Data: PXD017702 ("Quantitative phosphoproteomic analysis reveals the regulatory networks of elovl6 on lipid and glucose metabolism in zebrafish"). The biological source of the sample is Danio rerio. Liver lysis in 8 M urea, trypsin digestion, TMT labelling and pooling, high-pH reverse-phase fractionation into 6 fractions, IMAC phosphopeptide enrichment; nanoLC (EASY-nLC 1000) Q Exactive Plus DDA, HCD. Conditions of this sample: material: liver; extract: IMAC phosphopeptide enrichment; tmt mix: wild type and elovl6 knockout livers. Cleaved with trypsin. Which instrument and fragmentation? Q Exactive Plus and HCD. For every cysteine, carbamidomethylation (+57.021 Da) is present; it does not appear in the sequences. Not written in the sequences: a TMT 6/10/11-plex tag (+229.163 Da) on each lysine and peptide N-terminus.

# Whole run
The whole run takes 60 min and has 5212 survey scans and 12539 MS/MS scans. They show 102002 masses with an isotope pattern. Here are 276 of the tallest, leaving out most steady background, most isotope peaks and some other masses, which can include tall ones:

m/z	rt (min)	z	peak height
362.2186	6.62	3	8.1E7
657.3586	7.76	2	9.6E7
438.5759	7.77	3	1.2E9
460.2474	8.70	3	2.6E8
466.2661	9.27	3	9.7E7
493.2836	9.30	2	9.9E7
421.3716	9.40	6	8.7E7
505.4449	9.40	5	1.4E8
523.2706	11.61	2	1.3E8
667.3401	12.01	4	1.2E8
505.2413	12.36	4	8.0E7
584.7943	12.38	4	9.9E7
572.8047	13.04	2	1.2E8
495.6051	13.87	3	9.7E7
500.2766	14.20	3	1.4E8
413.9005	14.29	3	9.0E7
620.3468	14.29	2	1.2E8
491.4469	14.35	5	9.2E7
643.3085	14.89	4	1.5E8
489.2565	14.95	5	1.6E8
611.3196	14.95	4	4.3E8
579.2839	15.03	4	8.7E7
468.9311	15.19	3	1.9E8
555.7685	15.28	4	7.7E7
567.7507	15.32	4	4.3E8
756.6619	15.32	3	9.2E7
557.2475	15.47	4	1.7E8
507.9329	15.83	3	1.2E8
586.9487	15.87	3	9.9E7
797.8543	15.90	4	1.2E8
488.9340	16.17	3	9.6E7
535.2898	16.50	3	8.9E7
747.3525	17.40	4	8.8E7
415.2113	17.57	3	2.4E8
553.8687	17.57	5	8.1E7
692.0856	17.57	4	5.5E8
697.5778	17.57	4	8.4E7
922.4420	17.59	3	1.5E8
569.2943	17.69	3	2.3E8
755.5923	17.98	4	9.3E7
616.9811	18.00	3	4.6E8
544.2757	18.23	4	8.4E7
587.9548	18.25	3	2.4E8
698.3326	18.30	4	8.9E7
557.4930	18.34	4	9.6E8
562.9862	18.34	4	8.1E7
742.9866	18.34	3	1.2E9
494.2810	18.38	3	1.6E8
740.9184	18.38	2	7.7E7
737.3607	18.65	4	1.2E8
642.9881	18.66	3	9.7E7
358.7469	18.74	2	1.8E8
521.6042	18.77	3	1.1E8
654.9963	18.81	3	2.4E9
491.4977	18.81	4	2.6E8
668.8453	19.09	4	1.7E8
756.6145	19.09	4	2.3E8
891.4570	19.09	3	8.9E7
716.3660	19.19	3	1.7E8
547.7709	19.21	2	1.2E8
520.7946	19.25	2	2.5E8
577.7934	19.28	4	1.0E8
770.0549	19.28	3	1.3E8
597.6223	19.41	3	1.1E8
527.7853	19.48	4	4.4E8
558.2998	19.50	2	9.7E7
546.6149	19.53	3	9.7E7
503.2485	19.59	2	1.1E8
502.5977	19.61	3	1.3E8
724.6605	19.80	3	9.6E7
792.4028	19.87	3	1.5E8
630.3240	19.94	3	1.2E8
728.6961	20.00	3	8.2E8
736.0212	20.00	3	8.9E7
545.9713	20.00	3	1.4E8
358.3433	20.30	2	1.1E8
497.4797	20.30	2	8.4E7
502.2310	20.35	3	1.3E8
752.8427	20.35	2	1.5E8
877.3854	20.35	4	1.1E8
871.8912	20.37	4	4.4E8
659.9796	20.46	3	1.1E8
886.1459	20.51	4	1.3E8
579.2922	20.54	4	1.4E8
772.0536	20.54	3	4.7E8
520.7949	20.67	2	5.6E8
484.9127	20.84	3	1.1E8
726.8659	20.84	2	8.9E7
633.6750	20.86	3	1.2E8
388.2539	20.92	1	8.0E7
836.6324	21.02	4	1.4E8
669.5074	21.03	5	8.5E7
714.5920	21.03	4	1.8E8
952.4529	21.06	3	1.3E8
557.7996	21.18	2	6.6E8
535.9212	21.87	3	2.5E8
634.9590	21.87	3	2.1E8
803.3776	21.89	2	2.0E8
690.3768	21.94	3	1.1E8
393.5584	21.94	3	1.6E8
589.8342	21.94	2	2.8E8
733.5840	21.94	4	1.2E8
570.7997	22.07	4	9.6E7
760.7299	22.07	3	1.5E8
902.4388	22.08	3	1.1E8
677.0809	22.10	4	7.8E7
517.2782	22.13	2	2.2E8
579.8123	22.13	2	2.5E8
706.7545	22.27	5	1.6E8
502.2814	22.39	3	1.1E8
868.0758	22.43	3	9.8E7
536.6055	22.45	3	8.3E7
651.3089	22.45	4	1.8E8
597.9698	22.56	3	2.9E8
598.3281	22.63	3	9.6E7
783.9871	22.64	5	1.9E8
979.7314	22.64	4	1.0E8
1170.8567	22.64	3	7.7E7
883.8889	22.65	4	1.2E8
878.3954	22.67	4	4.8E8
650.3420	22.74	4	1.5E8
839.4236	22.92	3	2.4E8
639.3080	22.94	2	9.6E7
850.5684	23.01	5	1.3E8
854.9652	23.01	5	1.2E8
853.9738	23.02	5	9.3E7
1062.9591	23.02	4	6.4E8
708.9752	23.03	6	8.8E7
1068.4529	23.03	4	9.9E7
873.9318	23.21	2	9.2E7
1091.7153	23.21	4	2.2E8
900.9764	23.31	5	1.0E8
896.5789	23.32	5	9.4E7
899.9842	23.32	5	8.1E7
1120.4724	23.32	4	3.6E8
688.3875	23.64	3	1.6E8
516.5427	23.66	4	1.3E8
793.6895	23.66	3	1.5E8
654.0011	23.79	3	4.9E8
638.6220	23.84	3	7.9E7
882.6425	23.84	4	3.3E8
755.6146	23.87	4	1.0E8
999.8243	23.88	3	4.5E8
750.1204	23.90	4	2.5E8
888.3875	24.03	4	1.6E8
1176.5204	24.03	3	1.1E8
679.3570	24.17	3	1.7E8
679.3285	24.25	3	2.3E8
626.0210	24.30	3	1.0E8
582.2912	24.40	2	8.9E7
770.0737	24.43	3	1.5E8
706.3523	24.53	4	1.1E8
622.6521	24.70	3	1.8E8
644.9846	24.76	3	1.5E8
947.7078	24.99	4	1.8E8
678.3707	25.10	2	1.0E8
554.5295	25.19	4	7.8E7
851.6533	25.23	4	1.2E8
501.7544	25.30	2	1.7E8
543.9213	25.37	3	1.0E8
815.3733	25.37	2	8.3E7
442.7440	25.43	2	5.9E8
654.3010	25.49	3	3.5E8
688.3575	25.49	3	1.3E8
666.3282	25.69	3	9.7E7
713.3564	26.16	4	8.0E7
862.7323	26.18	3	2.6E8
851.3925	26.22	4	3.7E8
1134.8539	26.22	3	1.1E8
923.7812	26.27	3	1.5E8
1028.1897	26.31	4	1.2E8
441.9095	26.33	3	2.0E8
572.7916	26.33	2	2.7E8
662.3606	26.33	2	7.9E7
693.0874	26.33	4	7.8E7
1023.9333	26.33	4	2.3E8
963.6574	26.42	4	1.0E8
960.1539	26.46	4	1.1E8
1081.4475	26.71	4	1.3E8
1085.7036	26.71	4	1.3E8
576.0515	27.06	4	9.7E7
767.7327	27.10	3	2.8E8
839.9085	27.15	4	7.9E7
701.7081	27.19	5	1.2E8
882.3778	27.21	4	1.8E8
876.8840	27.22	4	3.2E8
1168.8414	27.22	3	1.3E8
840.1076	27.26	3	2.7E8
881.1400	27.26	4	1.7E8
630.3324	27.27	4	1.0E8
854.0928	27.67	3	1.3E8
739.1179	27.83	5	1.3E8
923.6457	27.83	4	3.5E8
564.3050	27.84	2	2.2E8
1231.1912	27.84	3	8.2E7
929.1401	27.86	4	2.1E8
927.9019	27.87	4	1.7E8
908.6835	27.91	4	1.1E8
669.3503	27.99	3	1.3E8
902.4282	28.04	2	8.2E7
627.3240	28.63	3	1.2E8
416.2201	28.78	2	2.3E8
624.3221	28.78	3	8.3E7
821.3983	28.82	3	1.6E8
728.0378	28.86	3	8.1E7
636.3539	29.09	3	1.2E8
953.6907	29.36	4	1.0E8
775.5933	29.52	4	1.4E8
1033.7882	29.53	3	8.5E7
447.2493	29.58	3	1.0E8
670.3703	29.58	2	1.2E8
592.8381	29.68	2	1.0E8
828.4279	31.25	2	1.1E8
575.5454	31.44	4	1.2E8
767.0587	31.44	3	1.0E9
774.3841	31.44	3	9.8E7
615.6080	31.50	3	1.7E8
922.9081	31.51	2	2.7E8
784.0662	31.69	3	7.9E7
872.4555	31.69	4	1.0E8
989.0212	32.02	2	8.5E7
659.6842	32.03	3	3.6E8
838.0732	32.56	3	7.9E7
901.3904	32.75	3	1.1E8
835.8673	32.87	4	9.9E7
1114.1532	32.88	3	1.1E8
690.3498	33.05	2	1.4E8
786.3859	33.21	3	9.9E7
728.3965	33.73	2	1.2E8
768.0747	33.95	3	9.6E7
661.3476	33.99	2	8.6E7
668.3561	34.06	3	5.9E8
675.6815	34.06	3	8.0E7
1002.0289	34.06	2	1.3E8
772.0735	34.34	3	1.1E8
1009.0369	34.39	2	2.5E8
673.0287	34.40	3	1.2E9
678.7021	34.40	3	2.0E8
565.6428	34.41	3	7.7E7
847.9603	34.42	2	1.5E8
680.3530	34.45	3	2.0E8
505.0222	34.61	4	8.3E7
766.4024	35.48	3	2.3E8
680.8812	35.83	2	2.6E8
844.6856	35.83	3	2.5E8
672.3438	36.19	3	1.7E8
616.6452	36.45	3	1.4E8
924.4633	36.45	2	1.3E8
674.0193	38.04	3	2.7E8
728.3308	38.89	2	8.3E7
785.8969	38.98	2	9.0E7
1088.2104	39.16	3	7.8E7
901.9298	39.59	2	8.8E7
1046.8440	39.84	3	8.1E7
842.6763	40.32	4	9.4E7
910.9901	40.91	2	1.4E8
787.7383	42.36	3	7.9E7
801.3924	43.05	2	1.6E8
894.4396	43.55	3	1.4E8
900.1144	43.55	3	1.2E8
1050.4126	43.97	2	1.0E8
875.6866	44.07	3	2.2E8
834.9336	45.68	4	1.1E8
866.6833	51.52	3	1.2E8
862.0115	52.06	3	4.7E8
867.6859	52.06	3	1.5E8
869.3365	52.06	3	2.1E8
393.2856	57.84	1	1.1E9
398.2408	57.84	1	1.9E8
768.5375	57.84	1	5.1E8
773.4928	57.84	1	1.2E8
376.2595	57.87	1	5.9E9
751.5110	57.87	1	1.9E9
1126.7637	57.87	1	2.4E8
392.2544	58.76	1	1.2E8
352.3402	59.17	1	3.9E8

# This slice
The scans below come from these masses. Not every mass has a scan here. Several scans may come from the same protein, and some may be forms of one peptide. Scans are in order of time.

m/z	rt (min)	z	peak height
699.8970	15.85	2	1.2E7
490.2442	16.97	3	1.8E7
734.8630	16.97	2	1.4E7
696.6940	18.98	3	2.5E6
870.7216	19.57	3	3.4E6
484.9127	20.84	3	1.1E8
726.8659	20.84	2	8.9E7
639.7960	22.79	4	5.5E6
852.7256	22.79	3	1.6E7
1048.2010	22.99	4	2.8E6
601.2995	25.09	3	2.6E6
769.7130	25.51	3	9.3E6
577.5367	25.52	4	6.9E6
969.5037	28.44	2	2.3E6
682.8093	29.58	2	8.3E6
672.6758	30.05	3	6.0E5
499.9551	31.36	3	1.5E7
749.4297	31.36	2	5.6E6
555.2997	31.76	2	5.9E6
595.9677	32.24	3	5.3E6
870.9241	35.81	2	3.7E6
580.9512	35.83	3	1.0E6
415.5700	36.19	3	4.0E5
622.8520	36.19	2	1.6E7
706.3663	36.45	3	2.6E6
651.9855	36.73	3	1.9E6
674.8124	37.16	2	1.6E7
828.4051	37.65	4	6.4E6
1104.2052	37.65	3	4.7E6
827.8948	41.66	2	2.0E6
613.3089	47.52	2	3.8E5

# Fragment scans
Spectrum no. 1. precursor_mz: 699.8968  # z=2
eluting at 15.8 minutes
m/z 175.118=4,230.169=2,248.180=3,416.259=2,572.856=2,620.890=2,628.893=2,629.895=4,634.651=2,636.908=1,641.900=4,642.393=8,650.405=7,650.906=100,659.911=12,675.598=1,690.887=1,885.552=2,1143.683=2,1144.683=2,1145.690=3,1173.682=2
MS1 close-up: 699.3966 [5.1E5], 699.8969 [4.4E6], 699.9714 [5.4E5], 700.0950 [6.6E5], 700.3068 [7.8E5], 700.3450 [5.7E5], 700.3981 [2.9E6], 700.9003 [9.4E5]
Peak identities:
prec-H3PO4++ 650.906
y1+ 175.118
b4-H3PO4+ 885.552
y3+ 416.259
intact tag 230.169
prec-H2O++ 690.887
Suggested sequence: NTKT(+79.97)LQR
Probability correct: 55%
Alternative assignments: NT(+79.97)KTLQR - 35%
Source protein: Serine/threonine-protein kinase 10 (stk10, Q7SY52)

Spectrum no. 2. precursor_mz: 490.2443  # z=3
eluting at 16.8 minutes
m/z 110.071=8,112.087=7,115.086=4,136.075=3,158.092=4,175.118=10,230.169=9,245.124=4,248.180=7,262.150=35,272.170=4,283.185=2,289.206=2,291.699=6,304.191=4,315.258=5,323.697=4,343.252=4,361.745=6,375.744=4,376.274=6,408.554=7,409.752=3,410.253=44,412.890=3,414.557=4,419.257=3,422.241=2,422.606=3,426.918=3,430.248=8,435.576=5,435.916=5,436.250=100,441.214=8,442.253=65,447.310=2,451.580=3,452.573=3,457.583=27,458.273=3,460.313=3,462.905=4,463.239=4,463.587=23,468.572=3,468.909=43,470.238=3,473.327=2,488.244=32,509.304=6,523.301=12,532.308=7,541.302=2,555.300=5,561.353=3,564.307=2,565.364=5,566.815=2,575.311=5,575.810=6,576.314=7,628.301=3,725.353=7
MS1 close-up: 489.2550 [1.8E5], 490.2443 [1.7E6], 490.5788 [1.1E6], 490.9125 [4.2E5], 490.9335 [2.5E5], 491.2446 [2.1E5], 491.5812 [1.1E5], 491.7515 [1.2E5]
Peak identities:
b6-H3PO4++ 442.253
prec-CH4SO+++ 468.909
y2+ 262.150
y4+ 488.244
prec-H3PO4+++ 457.583
y1+ 175.118
intact tag 230.169
y7-H3PO4+ 725.353
imm R-NH3 112.087
b8-H3PO4++ 555.300
a1+ 315.258
y1-NH3+ 158.092
y2-NH3+ 245.124
b1+ 343.252
b3++ 323.697
y4-H2O+ 470.238
y6-H3PO4+ 628.301
Suggested sequence: LM(+15.99)RPAS(+79.97)PESR
Probability correct: 99%
Source protein: ATPase MORC2 (morc2, Q68EG7)

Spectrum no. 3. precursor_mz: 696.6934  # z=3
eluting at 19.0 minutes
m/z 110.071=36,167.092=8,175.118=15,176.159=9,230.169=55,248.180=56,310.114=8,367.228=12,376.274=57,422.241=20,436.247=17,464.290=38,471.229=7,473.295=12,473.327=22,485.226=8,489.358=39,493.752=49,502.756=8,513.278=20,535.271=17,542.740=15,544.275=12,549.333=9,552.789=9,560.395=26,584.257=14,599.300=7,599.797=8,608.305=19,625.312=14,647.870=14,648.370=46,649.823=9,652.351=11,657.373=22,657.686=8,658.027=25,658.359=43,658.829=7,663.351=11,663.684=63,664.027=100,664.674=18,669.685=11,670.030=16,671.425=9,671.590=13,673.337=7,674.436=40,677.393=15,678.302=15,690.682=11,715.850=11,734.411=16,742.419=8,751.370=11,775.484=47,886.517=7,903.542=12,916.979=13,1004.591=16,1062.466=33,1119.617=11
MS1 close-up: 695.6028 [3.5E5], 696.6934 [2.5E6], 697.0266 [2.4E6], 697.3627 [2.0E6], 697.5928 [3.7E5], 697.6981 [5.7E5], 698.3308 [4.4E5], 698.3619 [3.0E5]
Peak identities:
prec-H3PO4+++ 664.027
y1+ 376.274
intact tag 230.169
b7-H3PO4++ 493.752
y5+ 775.484
y4+ 674.436
y2+ 489.358
imm H 110.071
y3+ 560.395
b9-H3PO4++ 608.305
b2-H3PO4+ 436.247
b5-H3PO4+ 734.411
y7+ 1004.591
b4-H3PO4+ 677.393
b7++ 542.740
b8-H2O++ 584.257
b8-H3PO4++ 544.275
b1+ 367.228
y6+ 903.542
y8+ 1119.617
prec-H2O+++ 690.682
b12-H3PO4++ 751.370
b11-H3PO4++ 715.850
b3-H3PO4+ 549.333
b6++ 485.226
internal GHD 310.114
y6-NH3+ 886.517
b10-H3PO4++ 658.829
Suggested sequence: HS(+79.97)LQGHDTQTNAIK
Probability correct: 99%
Source protein: SLAIN motif-containing protein 2 isoform X1 (slain2, A0A8M3AW67)

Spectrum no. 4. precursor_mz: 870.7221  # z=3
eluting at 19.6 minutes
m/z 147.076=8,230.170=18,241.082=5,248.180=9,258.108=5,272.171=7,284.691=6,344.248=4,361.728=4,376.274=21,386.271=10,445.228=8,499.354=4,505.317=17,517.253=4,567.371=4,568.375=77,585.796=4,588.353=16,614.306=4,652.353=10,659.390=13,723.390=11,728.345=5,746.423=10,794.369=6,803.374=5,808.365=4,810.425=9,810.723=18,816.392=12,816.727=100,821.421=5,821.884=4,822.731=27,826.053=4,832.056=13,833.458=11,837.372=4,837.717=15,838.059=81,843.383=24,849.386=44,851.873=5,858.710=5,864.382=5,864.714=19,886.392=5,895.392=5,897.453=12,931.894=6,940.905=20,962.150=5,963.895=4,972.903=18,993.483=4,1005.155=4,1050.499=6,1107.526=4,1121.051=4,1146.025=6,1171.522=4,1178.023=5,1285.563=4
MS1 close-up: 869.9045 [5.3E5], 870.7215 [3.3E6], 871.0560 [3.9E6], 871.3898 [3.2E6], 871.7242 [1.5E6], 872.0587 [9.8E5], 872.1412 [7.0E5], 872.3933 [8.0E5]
Peak identities:
prec-H3PO4+++ 838.059
b3-H3PO4+ 568.375
prec-CH4SO+++ 849.386
y1+ 376.274
y19-CH4SO++ 940.905
prec-H2O+++ 864.714
intact tag 230.170
y19++ 972.903
y2+ 505.317
y3-CH4SO+ 588.353
y4-CH4SO+ 659.390
y6+ 897.453
y4+ 723.390
y6-CH4SO+ 833.458
y3+ 652.353
y5-CH4SO+ 746.423
b1+ 386.271
y5+ 810.425
b6-H2O++ 445.228
b3-H3PO4++ 284.691
y8-CH4SO+ 1050.499
b18-H3PO4++ 895.392
b17-H3PO4++ 851.873
b15-H3PO4++ 728.345
y9-CH4SO+ 1107.526
b16-H3PO4++ 808.365
y19-H2O++ 963.895
b10-H3PO4++ 585.796
b8-H2O++ 517.253
y9+ 1171.522
y11+ 1285.563
y7-CH4SO+ 993.483
b5-H3PO4++ 361.728
b2+ 499.354
b11-H3PO4++ 614.306
Suggested sequence: RLS(+79.97)PGSGSCGGGGGGCSSAM(+15.99)EK
Probability correct: 98%
Source protein: Si:ch211-214j24.10 (si:ch211-214j24.10, Q5RHZ5)

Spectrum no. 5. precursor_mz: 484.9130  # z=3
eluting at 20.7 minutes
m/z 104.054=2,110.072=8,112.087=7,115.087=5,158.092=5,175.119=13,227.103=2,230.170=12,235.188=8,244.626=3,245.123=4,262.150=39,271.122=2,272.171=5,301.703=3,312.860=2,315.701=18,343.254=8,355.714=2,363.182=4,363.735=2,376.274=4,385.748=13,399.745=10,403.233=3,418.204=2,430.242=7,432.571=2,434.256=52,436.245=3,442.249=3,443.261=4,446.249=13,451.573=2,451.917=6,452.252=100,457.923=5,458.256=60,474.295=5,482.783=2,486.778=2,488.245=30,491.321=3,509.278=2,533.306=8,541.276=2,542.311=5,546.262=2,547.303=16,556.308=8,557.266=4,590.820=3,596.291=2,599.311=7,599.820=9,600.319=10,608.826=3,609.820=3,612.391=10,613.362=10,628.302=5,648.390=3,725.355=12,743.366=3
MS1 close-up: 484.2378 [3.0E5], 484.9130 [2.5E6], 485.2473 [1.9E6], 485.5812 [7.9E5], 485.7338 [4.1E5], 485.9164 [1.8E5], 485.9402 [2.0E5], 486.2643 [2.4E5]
Against scan 2, the neutral mass is about 15.99 Da lighter. Shared peaks include that scan's b1+, y1+, y2+ and y4+. Shifted by that mass, divided by the ion's charge: scan 2's b3++ to 315.701.
Peak identities:
prec-H3PO4+++ 452.252
b6-H3PO4++ 434.256
y2+ 262.150
y4+ 488.245
b3++ 315.701
b8-H3PO4++ 547.303
y1+ 175.119
intact tag 230.170
y7-H3PO4+ 725.355
b3-NH3+ 613.362
b5++ 399.745
b1+ 343.254
imm R-NH3 112.087
b2+ 474.295
y1-NH3+ 158.092
y6-H3PO4+ 628.302
y5-H3PO4+ 557.266
y7-H3PO4++ 363.182
y2-NH3+ 245.123
b9-H3PO4++ 590.820
y4++ 244.626
b8++ 596.291
internal PE 227.103
b4-NH3++ 355.714
b7-H3PO4++ 482.783
imm M 104.054
Suggested sequence: LMRPAS(+79.97)PESR
Probability correct: 99%
Source protein: ATPase MORC2 (morc2, Q68EG7)

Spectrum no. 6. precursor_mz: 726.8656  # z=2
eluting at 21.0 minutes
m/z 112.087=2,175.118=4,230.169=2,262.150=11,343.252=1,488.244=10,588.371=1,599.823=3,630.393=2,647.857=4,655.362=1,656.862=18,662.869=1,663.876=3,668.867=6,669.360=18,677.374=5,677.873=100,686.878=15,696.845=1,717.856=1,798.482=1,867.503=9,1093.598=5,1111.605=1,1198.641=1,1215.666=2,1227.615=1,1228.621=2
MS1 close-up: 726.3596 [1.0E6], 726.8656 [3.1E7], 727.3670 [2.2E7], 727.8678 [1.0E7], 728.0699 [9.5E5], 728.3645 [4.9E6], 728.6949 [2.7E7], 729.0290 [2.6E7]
The same neutral mass as scan 5, in a different charge state and at about the same time. The peaks in common include that scan's b1+, y1+, y2+ and y4+.
Peak identities:
prec-H3PO4++ 677.873
y2+ 262.150
y4+ 488.244
b6-H3PO4+ 867.503
b8-H3PO4+ 1093.598
y1+ 175.118
b3+ 630.393
intact tag 230.169
imm R-NH3 112.087
prec-H2O++ 717.856
b1+ 343.252
b5+ 798.482
Suggested sequence: LMRPAS(+79.97)PESR
Probability correct: 99%
Source protein: ATPase MORC2 (morc2, Q68EG7)

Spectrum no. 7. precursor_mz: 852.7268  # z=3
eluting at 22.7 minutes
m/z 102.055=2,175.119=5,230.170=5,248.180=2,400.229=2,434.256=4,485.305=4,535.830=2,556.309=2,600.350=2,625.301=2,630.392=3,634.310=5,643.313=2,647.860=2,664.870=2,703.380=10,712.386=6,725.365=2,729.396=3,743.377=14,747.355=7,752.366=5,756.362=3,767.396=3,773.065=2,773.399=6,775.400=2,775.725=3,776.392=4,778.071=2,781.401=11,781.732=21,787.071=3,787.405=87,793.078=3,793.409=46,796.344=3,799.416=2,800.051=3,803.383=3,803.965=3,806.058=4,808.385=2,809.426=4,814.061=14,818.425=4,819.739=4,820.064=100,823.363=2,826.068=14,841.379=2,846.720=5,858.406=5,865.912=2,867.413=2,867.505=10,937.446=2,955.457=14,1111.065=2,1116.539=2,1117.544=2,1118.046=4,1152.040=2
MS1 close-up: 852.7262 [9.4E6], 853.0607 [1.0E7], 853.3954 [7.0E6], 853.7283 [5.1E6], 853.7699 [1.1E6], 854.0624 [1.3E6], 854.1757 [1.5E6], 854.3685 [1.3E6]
Peak identities:
prec-H3PO4+++ 820.064
y7+ 743.377
y9+ 955.457
b6-H3PO4+ 867.505
y14-H3PO4++ 747.355
y12-H3PO4++ 634.310
y1+ 175.119
y8+ 858.406
intact tag 230.170
prec-H2O+++ 846.720
b11-H3PO4++ 752.366
b6-H3PO4++ 434.256
y14++ 796.344
b3+ 630.392
y9-H2O+ 937.446
y8-NH3+ 841.379
y7-H2O+ 725.365
y4+ 400.229
imm E 102.055
y6-NH3+ 625.301
Suggested sequence: LMRPAS(+79.97)PESRS(+79.97)PDTNQGPAR
Probability correct: 85%
Alternative assignments: none of these - 15%
Source protein: ATPase MORC2 (morc2, Q68EG7)

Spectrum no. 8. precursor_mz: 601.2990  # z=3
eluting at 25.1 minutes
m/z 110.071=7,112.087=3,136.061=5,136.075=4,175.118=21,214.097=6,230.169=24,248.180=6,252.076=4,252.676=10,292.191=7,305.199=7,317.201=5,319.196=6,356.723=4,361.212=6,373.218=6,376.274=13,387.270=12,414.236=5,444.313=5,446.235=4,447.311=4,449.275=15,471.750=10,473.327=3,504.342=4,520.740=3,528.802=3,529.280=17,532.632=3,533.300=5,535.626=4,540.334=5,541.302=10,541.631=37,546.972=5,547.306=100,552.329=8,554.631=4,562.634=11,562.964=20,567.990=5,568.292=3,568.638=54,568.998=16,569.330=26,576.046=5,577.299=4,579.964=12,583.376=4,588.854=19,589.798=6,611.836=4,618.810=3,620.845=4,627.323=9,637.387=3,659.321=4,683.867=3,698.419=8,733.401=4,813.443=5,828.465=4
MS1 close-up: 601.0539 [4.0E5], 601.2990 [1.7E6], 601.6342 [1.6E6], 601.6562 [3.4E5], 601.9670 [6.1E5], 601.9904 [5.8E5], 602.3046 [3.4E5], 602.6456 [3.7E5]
Peak identities:
prec-H3PO4+++ 568.638
intact tag 230.169
y1+ 175.118
prec-CH4SO+++ 579.964
y3+ 387.270
b6-H3PO4++ 471.750
y6-CH4SO+ 698.419
y7-CH4SO+ 813.443
b5-H3PO4++ 414.236
b4-H3PO4++ 356.723
b9-H3PO4++ 659.321
imm R-NH3 112.087
b6++ 520.740
Suggested sequence: TRS(+79.97)RDDLM(+15.99)DLVR
Probability correct: 55%
Alternative assignments: T(+79.97)RSRDDLM(+15.99)DLVR - 30%
Source protein: Lipolysis-stimulated lipoprotein receptor (lsr, A0A0R4IPT5)

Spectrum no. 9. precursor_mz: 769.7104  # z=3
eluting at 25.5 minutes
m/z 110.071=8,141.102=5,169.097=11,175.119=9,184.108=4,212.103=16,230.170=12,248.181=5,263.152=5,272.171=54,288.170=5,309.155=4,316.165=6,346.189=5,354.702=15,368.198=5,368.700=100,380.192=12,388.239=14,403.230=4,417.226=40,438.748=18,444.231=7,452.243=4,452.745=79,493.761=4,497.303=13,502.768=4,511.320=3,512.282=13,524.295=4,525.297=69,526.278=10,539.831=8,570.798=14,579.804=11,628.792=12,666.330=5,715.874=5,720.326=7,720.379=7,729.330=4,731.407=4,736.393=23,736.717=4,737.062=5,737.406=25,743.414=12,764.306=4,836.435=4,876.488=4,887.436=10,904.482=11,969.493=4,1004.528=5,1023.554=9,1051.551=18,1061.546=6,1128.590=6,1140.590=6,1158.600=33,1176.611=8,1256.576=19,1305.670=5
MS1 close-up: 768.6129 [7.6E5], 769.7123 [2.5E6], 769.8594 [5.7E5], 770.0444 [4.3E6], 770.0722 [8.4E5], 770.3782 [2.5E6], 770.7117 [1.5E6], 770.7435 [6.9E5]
Peak identities:
b5++ 368.700
b7++ 452.745
b3+ 525.297
y2+ 272.171
b6++ 417.226
y12-H3PO4+ 1158.600
b5+ 736.393
y12+ 1256.576
b8+ 1051.551
internal PN 212.103
b2+ 388.239
a3+ 497.303
y12++ 628.792
internal PNPA 380.192
intact tag 230.170
internal PA 169.097
y12-H3PO4++ 579.804
b7+ 904.482
b8++ 526.278
a8+ 1023.554
y1+ 175.119
imm H 110.071
b7-NH3++ 444.231
y11-H3PO4+ 1061.546
internal PAF 316.165
y10-H3PO4+ 1004.528
b13++ 715.874
b3++ 263.152
y13-H3PO4+ 1305.670
y6-H3PO4+ 666.330
internal PA-CO 141.102
internal PNP 309.155
y14-NH3++ 729.330
y6+ 764.306
internal PN-CO 184.108
a7+ 876.488
y8-H3PO4+ 836.435
b18-H3PO4++ 969.493
y10-H3PO4++ 502.768
Suggested sequence: SAHPNPAFPGPAGIHTSS(+79.97)PR
Probability correct: 90%
Alternative assignments: SAHPNPAFPGPAGIHTS(+79.97)SPR - 5%
Source protein: Si:ch211-197h24.6 (si:ch211-197h24.6, E9QIZ1)

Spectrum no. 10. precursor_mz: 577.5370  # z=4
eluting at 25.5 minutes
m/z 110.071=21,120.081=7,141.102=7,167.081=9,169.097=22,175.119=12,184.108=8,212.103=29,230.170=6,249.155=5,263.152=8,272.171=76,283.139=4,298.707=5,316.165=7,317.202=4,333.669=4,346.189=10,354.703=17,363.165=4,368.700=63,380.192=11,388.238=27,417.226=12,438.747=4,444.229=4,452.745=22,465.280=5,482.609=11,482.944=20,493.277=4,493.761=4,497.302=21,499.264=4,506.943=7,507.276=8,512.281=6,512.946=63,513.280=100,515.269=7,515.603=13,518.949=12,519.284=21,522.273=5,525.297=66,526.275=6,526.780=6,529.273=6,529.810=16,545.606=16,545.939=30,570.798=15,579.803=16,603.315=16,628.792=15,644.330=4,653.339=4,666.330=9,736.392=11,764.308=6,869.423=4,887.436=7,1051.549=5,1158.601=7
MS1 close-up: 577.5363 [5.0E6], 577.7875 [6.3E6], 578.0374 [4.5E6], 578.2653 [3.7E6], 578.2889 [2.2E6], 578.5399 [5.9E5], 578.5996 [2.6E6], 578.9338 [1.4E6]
Same neutral mass as scan 9, at another charge and at about the same time. Recurring here: scan 9's b6++, b7++, b8+, b8++, y1+, y2+, y6+ and y12++.
Peak identities:
y2+ 272.171
b3+ 525.297
b5++ 368.700
internal PN 212.103
b2+ 388.238
b7++ 452.745
internal PA 169.097
a3+ 497.302
imm H 110.071
y12-H3PO4++ 579.803
b10++ 603.315
y12++ 628.792
y1+ 175.119
b6++ 417.226
b5+ 736.392
internal PNPA 380.192
y6-H3PO4+ 666.330
internal PN-CO 184.108
b3++ 263.152
internal PAF 316.165
internal PA-CO 141.102
imm F 120.081
y12-H3PO4+ 1158.601
y5-H3PO4+ 529.273
b8++ isotope 526.780
intact tag 230.170
b8++ 526.275
y6+ 764.308
b8+ 1051.549
b1+ 317.202
y13-H3PO4++ 653.339
b7-NH3++ 444.229
internal PGPAGI 493.277
y6-H3PO4++ 333.669
internal NPA 283.139
Suggested sequence: SAHPNPAFPGPAGIHTSS(+79.97)PR
Probability correct: 85%
Alternative assignments: SAHPNPAFPGPAGIHTS(+79.97)SPR - 10%
Source protein: Si:ch211-197h24.6 (si:ch211-197h24.6, E9QIZ1)

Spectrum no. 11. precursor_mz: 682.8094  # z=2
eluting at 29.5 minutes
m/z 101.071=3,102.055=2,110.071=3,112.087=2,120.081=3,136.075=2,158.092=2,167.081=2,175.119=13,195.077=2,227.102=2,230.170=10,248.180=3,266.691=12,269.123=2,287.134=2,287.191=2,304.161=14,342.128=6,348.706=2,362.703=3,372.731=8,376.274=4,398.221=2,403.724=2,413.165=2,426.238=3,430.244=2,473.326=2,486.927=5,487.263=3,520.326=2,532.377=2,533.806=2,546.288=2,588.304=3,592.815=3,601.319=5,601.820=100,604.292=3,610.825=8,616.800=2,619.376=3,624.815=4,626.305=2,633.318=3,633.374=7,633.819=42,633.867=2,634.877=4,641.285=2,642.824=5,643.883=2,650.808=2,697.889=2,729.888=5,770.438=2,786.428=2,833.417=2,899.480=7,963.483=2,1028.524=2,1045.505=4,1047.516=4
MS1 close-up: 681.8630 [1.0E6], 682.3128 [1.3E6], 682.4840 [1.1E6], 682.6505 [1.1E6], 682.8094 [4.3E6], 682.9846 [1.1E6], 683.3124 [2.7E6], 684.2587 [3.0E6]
Peak identities:
prec-H3PO4++ 633.819
y2+ 304.161
y1+ 175.119
intact tag 230.170
b3-H2O+ 487.263
imm F 120.081
y4+ 546.288
imm R-NH3 112.087
prec-CH4SO++ 650.808
imm E 102.055
y2-NH3+ 287.134
b7-H3PO4+ 963.483
y7-H3PO4+ 833.417
y1-NH3+ 158.092
b1+ 287.191
Suggested sequence: GM(+15.99)AFS(+79.97)LEER
Probability correct: 99%
Source protein: Malic enzyme (me1, A7MC82)

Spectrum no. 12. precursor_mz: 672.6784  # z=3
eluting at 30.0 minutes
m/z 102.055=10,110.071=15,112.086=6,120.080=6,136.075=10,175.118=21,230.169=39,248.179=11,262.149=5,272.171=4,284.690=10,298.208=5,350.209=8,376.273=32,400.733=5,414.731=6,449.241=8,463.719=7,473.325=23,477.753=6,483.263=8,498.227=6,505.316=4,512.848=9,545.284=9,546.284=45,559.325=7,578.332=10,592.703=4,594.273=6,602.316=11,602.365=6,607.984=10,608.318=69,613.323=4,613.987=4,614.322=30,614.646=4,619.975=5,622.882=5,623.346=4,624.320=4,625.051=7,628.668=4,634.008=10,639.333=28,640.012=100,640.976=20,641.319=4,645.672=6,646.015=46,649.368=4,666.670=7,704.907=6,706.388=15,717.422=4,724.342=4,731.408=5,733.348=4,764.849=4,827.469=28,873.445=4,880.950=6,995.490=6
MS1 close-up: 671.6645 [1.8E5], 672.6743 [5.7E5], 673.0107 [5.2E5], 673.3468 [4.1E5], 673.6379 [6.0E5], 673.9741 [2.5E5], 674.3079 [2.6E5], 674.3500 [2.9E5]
Peak identities:
prec-H3PO4+++ 640.012
b8-H3PO4++ 546.284
intact tag 230.169
y7+ 827.469
y1+ 175.118
imm Y 136.075
imm E 102.055
b6++ 483.263
prec-H2O+++ 666.670
b3+ 559.325
imm R-NH3 112.086
y2+ 262.149
b11++ 764.849
Suggested sequence: SLEYSRGS(+79.97)PQNIISR
Probability correct: 95%
Source protein: SLAIN motif-containing protein 2 isoform X1 (slain2, A0A8M3AW67)

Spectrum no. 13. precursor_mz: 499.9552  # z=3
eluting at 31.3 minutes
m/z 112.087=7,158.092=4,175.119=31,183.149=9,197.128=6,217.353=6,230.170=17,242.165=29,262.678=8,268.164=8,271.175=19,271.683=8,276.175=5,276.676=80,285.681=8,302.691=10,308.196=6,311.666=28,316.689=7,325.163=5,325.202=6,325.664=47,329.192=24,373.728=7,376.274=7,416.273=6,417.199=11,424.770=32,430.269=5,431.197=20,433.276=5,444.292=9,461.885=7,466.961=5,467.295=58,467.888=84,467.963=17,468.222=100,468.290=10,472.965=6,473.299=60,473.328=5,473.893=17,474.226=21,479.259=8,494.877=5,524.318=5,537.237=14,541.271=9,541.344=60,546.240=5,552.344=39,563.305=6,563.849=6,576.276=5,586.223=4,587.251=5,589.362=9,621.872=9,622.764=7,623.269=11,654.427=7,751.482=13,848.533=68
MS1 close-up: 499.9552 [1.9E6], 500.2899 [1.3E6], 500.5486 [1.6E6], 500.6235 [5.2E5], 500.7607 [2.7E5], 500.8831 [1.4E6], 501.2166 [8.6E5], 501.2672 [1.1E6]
Peak identities:
b3-H3PO4++ 276.676
y8+ 848.533
y5+ 541.344
prec-H3PO4+++ 467.295
b3++ 325.664
b3-H3PO4+ 552.344
y8++ 424.770
y1+ 175.119
b2++ 242.165
y5++ 271.175
intact tag 230.170
y7+ 751.482
y4+ 444.292
b6++ 479.259
internal PAV 268.164
b5-H3PO4++ 373.728
y6+ 654.427
imm R-NH3 112.087
b8++ 563.305
internal PPL 308.196
b9-H3PO4++ 563.849
b4-H3PO4++ 325.202
y5-NH3+ 524.318
b6-H3PO4++ 430.269
y1-NH3+ 158.092
Suggested sequence: PRS(+79.97)PPLPAVVR
Probability correct: 99%
Source protein: ATPase MORC2 (morc2, Q68EG7)

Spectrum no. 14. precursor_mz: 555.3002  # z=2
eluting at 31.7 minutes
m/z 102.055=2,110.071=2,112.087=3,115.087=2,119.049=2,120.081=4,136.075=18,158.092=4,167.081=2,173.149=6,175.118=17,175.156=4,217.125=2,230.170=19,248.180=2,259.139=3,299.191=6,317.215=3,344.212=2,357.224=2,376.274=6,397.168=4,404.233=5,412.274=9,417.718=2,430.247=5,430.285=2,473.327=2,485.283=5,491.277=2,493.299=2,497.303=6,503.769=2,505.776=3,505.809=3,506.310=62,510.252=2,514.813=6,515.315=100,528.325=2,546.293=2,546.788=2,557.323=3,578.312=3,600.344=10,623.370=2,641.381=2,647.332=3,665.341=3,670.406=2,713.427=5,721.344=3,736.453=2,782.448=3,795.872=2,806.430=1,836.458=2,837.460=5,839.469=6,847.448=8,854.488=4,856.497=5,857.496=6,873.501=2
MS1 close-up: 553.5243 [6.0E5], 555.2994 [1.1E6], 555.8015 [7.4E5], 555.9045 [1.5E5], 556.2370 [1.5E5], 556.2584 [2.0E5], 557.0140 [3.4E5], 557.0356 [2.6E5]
Peak identities:
prec-H3PO4++ 506.310
intact tag 230.170
y1+ 175.118
y5+ 600.344
b2-H3PO4+ 412.274
y6+ 713.427
y4-H2O+ 485.283
b1+ 397.168
y1-NH3+ 158.092
b4+ 721.344
imm R-NH3 112.087
y2-NH3+ 259.139
b4-H3PO4+ 623.370
prec-H2O++ 546.293
prec-NH3++ 546.788
b2+ 510.252
b5-H3PO4+ 736.453
Suggested sequence: S(+79.97)LPNLTR
Probability correct: 99%
Source protein: SLAIN motif-containing protein 2 isoform X1 (slain2, A0A8M3AW67)

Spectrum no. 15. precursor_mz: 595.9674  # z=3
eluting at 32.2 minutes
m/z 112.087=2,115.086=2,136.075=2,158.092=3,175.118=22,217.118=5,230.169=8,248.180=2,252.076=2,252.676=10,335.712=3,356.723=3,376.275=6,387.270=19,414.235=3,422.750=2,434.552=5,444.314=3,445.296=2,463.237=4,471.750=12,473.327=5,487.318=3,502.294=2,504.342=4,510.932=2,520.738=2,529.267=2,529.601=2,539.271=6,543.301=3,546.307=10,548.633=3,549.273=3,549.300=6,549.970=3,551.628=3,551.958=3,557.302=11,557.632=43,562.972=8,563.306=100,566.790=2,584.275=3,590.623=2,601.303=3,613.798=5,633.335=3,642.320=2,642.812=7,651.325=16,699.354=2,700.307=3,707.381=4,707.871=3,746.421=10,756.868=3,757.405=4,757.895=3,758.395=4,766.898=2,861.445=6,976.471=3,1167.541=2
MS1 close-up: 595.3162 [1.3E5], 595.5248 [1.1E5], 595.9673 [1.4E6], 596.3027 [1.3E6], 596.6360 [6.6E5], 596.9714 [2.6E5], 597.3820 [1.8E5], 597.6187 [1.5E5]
Peak identities:
prec-H3PO4+++ 563.306
y1+ 175.118
y3+ 387.270
b9-H3PO4++ 651.325
b6-H3PO4++ 471.750
y6+ 746.421
intact tag 230.169
y7+ 861.445
b11-H3PO4++ 757.405
b4-H3PO4++ 356.723
b10-H3PO4++ 707.871
b9++ 700.307
b5-H3PO4++ 414.235
y10-H3PO4++ 601.303
y8+ 976.471
b2+ 487.318
y5+ 633.335
y1-NH3+ 158.092
y4+ 502.294
y9++ 566.790
imm R-NH3 112.087
b6++ 520.738
Suggested sequence: TRS(+79.97)RDDLMDLVR
Probability correct: 98%
Source protein: Lipolysis-stimulated lipoprotein receptor (lsr, A0A0R4IPT5)

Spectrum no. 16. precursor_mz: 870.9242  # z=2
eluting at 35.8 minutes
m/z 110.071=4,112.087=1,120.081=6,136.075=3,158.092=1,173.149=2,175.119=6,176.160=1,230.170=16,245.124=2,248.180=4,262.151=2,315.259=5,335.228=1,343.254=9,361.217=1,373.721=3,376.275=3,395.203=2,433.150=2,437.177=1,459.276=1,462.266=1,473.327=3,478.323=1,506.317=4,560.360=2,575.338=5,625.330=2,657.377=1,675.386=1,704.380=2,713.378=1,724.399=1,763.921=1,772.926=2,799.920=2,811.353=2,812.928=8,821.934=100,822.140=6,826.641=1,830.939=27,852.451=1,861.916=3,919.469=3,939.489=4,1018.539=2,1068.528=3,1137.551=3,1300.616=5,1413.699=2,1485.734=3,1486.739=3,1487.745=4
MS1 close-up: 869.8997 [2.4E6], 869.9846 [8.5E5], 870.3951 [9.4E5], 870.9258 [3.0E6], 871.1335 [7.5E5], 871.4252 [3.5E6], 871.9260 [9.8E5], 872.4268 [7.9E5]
Peak identities:
prec-H3PO4++ 821.934
intact tag 230.170
b1+ 343.254
y1+ 175.119
a1+ 315.259
b3-H3PO4+ 575.338
y11-H3PO4+ 1300.616
b2+ 506.317
y8+ 939.489
y9+ 1068.528
imm Y 136.075
y10-H3PO4+ 1137.551
prec-H2O++ 861.916
b6-H3PO4+ 919.469
b7-H3PO4+ 1018.539
y2+ 262.151
y5+ 625.330
b4-H3PO4+ 704.380
y2-NH3+ 245.124
y6+ 724.399
imm R-NH3 112.087
y4+ 462.266
y7+ 852.451
a2+ 478.323
y1-NH3+ 158.092
y3+ 361.217
Suggested sequence: LYS(+79.97)ESQVYTVSR
Probability correct: 99%
Source protein: Bcl2-associated agonist of cell death isoform X1 (bada, A0A8M2B8K5)

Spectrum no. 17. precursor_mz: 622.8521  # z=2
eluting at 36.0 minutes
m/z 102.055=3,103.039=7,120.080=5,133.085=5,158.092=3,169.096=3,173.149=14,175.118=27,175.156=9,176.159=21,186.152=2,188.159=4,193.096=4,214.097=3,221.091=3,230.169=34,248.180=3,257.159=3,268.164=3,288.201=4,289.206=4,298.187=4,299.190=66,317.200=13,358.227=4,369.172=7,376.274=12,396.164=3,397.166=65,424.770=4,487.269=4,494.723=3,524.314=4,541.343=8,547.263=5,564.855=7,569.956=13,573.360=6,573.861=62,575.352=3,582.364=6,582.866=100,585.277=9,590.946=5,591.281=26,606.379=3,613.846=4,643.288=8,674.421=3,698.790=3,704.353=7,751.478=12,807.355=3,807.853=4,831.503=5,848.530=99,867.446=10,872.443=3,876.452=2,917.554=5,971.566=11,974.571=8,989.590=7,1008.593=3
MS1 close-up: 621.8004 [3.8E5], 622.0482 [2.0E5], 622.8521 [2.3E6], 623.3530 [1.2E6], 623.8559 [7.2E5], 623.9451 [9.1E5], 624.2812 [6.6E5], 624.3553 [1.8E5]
Against scan 13, this peptide measures about 253.15 Da lighter. Shared peaks include scan 13's y1+, y5+, y7+, y8+ and y8++.
Peak identities:
y8+ 848.530
b1+ 397.166
prec-H3PO4++ 573.861
intact tag 230.169
y1+ 175.118
y7+ 751.478
y5+ 541.343
a1+ 369.172
b4+ 704.353
y8-NH3+ 831.503
y8++ 424.770
y5-NH3+ 524.314
prec-H2O++ 613.846
internal PAV 268.164
y2-NH3+ 257.159
internal PA 169.096
b6+ 872.443
b4-H3PO4+ 606.379
y1-NH3+ 158.092
internal PPLPAV 575.352
Suggested sequence: S(+79.97)PPLPAVVR
Probability correct: 99%
Source protein: ATPase MORC2 (morc2, Q68EG7)

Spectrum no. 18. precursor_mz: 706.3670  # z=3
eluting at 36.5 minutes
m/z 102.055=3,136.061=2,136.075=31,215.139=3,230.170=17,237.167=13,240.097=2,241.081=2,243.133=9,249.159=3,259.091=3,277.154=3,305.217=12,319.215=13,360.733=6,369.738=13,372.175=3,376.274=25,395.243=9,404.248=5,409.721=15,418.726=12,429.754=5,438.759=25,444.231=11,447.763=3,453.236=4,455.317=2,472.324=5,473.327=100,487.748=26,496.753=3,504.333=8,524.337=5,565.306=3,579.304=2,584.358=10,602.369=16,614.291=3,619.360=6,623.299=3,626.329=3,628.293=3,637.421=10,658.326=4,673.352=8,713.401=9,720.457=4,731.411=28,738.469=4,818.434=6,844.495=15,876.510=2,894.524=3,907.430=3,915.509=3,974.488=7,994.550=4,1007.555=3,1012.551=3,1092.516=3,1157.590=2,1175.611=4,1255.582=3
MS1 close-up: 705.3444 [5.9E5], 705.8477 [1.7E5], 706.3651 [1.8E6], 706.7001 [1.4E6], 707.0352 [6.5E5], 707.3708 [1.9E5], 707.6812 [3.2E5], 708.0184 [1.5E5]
Peak identities:
intact tag 230.170
b8-H2O+ 974.488
y9-H2O++ 626.329
b8-H3PO4+ 894.524
Suggested sequence: LLAGS(+79.97)PGSDS(+79.97)PLTKR
Probability correct: 25%
Alternative assignments: LLAGS(+79.97)PGSDSPLT(+79.97)KR - 10%; none of these - 65%
Source protein: BAF chromatin-remodeling complex subunit BCL11A b (bcl11ab, A2BE84), if the peptide is right

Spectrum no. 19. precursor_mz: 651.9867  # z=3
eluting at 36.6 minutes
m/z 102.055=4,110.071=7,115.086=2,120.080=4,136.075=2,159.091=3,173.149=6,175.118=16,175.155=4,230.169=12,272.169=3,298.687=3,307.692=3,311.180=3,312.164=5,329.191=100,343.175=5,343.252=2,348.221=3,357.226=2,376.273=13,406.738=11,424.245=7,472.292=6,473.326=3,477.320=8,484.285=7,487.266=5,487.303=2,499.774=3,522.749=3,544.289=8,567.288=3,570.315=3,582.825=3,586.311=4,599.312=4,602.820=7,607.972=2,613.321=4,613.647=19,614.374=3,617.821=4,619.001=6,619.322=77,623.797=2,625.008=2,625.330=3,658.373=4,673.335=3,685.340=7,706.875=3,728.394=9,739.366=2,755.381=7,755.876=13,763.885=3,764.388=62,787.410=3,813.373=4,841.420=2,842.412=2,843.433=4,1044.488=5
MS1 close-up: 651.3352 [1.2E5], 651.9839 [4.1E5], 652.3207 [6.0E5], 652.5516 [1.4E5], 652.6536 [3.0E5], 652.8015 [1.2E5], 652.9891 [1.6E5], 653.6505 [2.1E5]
Peak identities:
y3+ 329.191
prec-H3PO4+++ 619.322
b11-H3PO4++ 764.388
y1+ 175.118
intact tag 230.169
y7++ 406.738
internal DLVR 484.285
b4-H3PO4+ 685.340
b7-H3PO4+ 1044.488
b4-H3PO4++ 343.175
y3-NH3+ 312.164
y10++ 586.311
b11++ 813.373
y3-H2O+ 311.180
b3-H3PO4+ 570.315
b7-H3PO4++ 522.749
b10-H3PO4++ 706.875
b13-H3PO4++ 841.420
Suggested sequence: S(+79.97)RDDLMDLVRDPGR
Probability correct: 90%
Source protein: Lipolysis-stimulated lipoprotein receptor (lsr, A0A0R4IPT5)

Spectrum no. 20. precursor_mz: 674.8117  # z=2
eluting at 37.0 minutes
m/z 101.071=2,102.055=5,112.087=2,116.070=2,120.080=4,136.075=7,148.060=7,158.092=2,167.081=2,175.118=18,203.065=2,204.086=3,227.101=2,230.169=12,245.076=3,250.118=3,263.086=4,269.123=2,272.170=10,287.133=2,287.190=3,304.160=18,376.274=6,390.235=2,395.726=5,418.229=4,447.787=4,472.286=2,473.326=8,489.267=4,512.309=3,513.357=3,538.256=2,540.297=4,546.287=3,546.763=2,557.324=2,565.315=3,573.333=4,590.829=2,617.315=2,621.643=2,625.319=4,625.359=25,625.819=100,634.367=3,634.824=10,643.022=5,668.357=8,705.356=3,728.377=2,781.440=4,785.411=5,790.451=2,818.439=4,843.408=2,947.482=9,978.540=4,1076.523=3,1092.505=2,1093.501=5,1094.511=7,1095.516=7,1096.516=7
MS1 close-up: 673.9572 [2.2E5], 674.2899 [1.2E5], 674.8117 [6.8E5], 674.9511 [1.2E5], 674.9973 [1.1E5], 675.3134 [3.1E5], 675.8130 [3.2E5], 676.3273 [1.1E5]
Compared with scan 11, this peptide measures about 16.00 Da lighter. Recurring here: scan 11's b1+, y1+, y2+ and y4+.
Peak identities:
prec-H3PO4++ 625.819
y1+ 175.118
y2+ 304.160
intact tag 230.169
b7-H3PO4+ 947.482
imm E 102.055
b2+ 418.229
b3+ 489.267
b6-H3PO4+ 818.439
imm F 120.080
b5-H3PO4+ 705.356
b8-H3PO4+ 1076.523
b1+ 287.190
y4+ 546.287
y1-NH3+ 158.092
y2-NH3+ 287.133
imm R-NH3 112.087
a2+ 390.235
Suggested sequence: GMAFS(+79.97)LEER
Probability correct: 99%
Source protein: Malic enzyme (me1, A7MC82)

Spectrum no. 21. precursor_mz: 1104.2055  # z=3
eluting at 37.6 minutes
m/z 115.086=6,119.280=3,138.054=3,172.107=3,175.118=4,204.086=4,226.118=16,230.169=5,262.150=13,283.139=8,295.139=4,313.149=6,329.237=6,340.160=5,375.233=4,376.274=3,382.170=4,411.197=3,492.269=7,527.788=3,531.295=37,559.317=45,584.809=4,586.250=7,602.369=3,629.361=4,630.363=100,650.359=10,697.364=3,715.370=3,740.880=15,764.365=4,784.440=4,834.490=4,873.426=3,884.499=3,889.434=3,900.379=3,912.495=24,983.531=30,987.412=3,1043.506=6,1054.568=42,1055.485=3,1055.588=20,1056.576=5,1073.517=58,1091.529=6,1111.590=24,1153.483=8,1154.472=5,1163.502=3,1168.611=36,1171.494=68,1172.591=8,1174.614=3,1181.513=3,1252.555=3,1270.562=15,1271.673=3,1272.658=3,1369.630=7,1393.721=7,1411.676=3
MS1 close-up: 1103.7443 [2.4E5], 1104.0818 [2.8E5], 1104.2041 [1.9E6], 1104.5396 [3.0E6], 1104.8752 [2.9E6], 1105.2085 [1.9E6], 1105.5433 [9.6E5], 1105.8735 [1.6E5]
Peak identities:
b4+ 630.363
y11+ 1171.494
y11-H3PO4+ 1073.517
y5+ 559.317
b9+ 1054.568
b3+ 531.295
b11+ 1168.611
b8+ 983.531
b7+ 912.495
b10+ 1111.590
internal PQ 226.118
y12+ 1270.562
y2+ 262.150
internal PGQ 283.139
y11-H2O+ 1153.483
y12-H3PO4+ 1172.591
b13+ 1393.721
y13+ 1369.630
y11++ 586.250
internal PQS 313.149
b1+ 329.237
internal GGPQ 340.160
intact tag 230.169
y11-NH3+ 1154.472
b6+ 784.440
y1+ 175.118
y3+ 375.233
internal PQS-H2O 295.139
a4+ 602.369
y8+ 900.379
y9+ 987.412
y12-H2O+ 1252.555
y7-H3PO4+ 715.370
a7+ 884.499
y9-H3PO4+ 889.434
Suggested sequence: VSDVPGQAAGGPQSSSSSLVVPSSSSS(+79.97)PSLSR
Probability correct: 85%
Alternative assignments: VSDVPGQAAGGPQSSSSSLVVPSSSS(+79.97)SPSLSR - 10%
Source protein: Nischarin (nisch, F1QM84)

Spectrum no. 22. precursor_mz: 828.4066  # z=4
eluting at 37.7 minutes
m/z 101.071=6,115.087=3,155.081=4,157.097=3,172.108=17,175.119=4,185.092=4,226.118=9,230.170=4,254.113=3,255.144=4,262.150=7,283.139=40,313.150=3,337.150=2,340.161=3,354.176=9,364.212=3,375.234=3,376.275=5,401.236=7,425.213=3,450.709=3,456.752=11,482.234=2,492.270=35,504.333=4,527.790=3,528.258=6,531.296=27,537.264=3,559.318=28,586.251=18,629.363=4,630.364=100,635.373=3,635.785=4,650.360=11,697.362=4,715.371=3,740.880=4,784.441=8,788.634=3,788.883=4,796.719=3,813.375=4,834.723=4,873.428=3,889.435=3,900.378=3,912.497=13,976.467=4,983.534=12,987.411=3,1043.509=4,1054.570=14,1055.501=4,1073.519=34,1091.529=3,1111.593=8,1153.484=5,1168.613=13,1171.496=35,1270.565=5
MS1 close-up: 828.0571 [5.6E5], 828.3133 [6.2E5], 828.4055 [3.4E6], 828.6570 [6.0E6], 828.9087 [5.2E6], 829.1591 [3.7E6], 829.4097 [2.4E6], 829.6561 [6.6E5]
The same neutral mass as scan 21, in a different charge state and at about the same time. Recurring here: scan 21's y2+, y3+, y5+, y8+, y9+, y11+, y11++ and y12+.
Peak identities:
b4+ 630.364
internal PGQ 283.139
y11+ 1171.496
y11-H3PO4+ 1073.519
y5+ 559.318
b3+ 531.296
y11++ 586.251
b9+ 1054.570
b7+ 912.497
b11+ 1168.613
b8+ 983.534
internal PQ 226.118
internal PGQA 354.176
b10+ 1111.593
b6+ 784.441
y2+ 262.150
imm Q 101.071
y12+ 1270.565
y11-H2O+ 1153.484
internal PS 185.092
internal PG 155.081
intact tag 230.170
y10-H3PO4+ 976.467
y12++ 635.785
y1+ 175.119
internal PQS 313.150
y9-H3PO4+ 889.435
internal PS-CO 157.097
y8+ 900.378
y3+ 375.234
internal GGPQ 340.161
y9+ 987.411
internal PGQAA 425.213
y11-H3PO4++ 537.264
y7-H3PO4+ 715.371
internal PGQAAG 482.234
Suggested sequence: VSDVPGQAAGGPQSSSSSLVVPSSSSS(+79.97)PSLSR
Probability correct: 75%
Alternative assignments: VSDVPGQAAGGPQSSSSSLVVPSSSS(+79.97)SPSLSR - 15%
Source protein: Nischarin (nisch, F1QM84)

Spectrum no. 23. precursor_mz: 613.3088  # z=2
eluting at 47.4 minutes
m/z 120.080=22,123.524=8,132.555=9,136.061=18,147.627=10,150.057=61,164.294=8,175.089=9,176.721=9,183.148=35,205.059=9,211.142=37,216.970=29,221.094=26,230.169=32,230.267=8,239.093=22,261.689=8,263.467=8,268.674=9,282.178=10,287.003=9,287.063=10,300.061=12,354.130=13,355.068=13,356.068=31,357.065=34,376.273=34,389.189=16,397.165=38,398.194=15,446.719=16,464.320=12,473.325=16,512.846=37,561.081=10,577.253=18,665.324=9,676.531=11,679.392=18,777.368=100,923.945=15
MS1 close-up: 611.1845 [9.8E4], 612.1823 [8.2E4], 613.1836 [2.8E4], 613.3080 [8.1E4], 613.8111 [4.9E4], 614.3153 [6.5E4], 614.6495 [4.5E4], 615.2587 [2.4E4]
Peak identities: no assignments
Suggested sequence: no confident match

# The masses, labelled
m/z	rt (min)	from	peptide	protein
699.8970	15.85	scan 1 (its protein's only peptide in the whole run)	NTKT(+79.97)LQR (site uncertain)	stk10 (rests on one peptide)
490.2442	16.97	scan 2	LM(+15.99)RPAS(+79.97)PESR	morc2
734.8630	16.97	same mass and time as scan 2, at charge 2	LM(+15.99)RPAS(+79.97)PESR	morc2
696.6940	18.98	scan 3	HS(+79.97)LQGHDTQTNAIK	slain2
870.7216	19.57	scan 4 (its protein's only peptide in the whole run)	RLS(+79.97)PGSGSCGGGGGGCSSAM(+15.99)EK	si:ch211-214j24.10 (rests on one peptide)
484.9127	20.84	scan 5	LMRPAS(+79.97)PESR	morc2
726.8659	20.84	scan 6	LMRPAS(+79.97)PESR	morc2
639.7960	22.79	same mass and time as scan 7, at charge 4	LMRPAS(+79.97)PESRS(+79.97)PDTNQGPAR	morc2
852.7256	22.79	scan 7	LMRPAS(+79.97)PESRS(+79.97)PDTNQGPAR	morc2
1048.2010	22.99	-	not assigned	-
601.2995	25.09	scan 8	TRS(+79.97)RDDLM(+15.99)DLVR (site uncertain)	lsr
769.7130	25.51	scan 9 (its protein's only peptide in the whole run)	SAHPNPAFPGPAGIHTSS(+79.97)PR (site uncertain)	si:ch211-197h24.6 (rests on one peptide)
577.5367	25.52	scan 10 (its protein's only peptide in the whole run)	SAHPNPAFPGPAGIHTSS(+79.97)PR (site uncertain)	si:ch211-197h24.6 (rests on one peptide)
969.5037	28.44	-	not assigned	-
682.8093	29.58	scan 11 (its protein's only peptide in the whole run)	GM(+15.99)AFS(+79.97)LEER	me1 (rests on one peptide)
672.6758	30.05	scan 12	SLEYSRGS(+79.97)PQNIISR	slain2
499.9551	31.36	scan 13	PRS(+79.97)PPLPAVVR	morc2
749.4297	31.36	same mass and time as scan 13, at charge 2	PRS(+79.97)PPLPAVVR	morc2
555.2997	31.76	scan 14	S(+79.97)LPNLTR	slain2
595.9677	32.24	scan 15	TRS(+79.97)RDDLMDLVR	lsr
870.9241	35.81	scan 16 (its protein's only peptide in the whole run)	LYS(+79.97)ESQVYTVSR	bada (rests on one peptide)
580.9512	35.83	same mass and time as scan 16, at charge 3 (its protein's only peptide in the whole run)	LYS(+79.97)ESQVYTVSR	bada (rests on one peptide)
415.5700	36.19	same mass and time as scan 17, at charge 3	S(+79.97)PPLPAVVR	morc2
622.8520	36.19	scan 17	S(+79.97)PPLPAVVR	morc2
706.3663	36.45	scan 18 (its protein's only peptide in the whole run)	LLAGS(+79.97)PGSDS(+79.97)PLTKR (only a guess)	bcl11ab, if the peptide is right (rests on one peptide)
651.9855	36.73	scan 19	S(+79.97)RDDLMDLVRDPGR	lsr
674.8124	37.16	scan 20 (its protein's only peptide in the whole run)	GMAFS(+79.97)LEER	me1 (rests on one peptide)
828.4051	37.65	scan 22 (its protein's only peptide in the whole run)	VSDVPGQAAGGPQSSSSSLVVPSSSSS(+79.97)PSLSR (site uncertain)	nisch (rests on one peptide)
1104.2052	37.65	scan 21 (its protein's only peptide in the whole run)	VSDVPGQAAGGPQSSSSSLVVPSSSSS(+79.97)PSLSR (site uncertain)	nisch (rests on one peptide)
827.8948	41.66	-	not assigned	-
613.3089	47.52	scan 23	not assigned	-

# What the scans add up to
- Scans 2, 5, 6, 7, 13 and 17: 4 peptides of ATPase MORC2 (morc2, Q68EG7). These scans cover residues 620-630 and 870-889 of its 1035 residues.
- Scans 3, 12 and 14: 3 peptides of SLAIN motif-containing protein 2 isoform X1 (slain2, A0A8M3AW67). These scans cover residues 394-408, 414-427 and 435-441 of its 607 residues.
- Scans 8, 15 and 19: 2 peptides of Lipolysis-stimulated lipoprotein receptor (lsr, A0A0R4IPT5). These scans cover residues 498-513 of its 618 residues.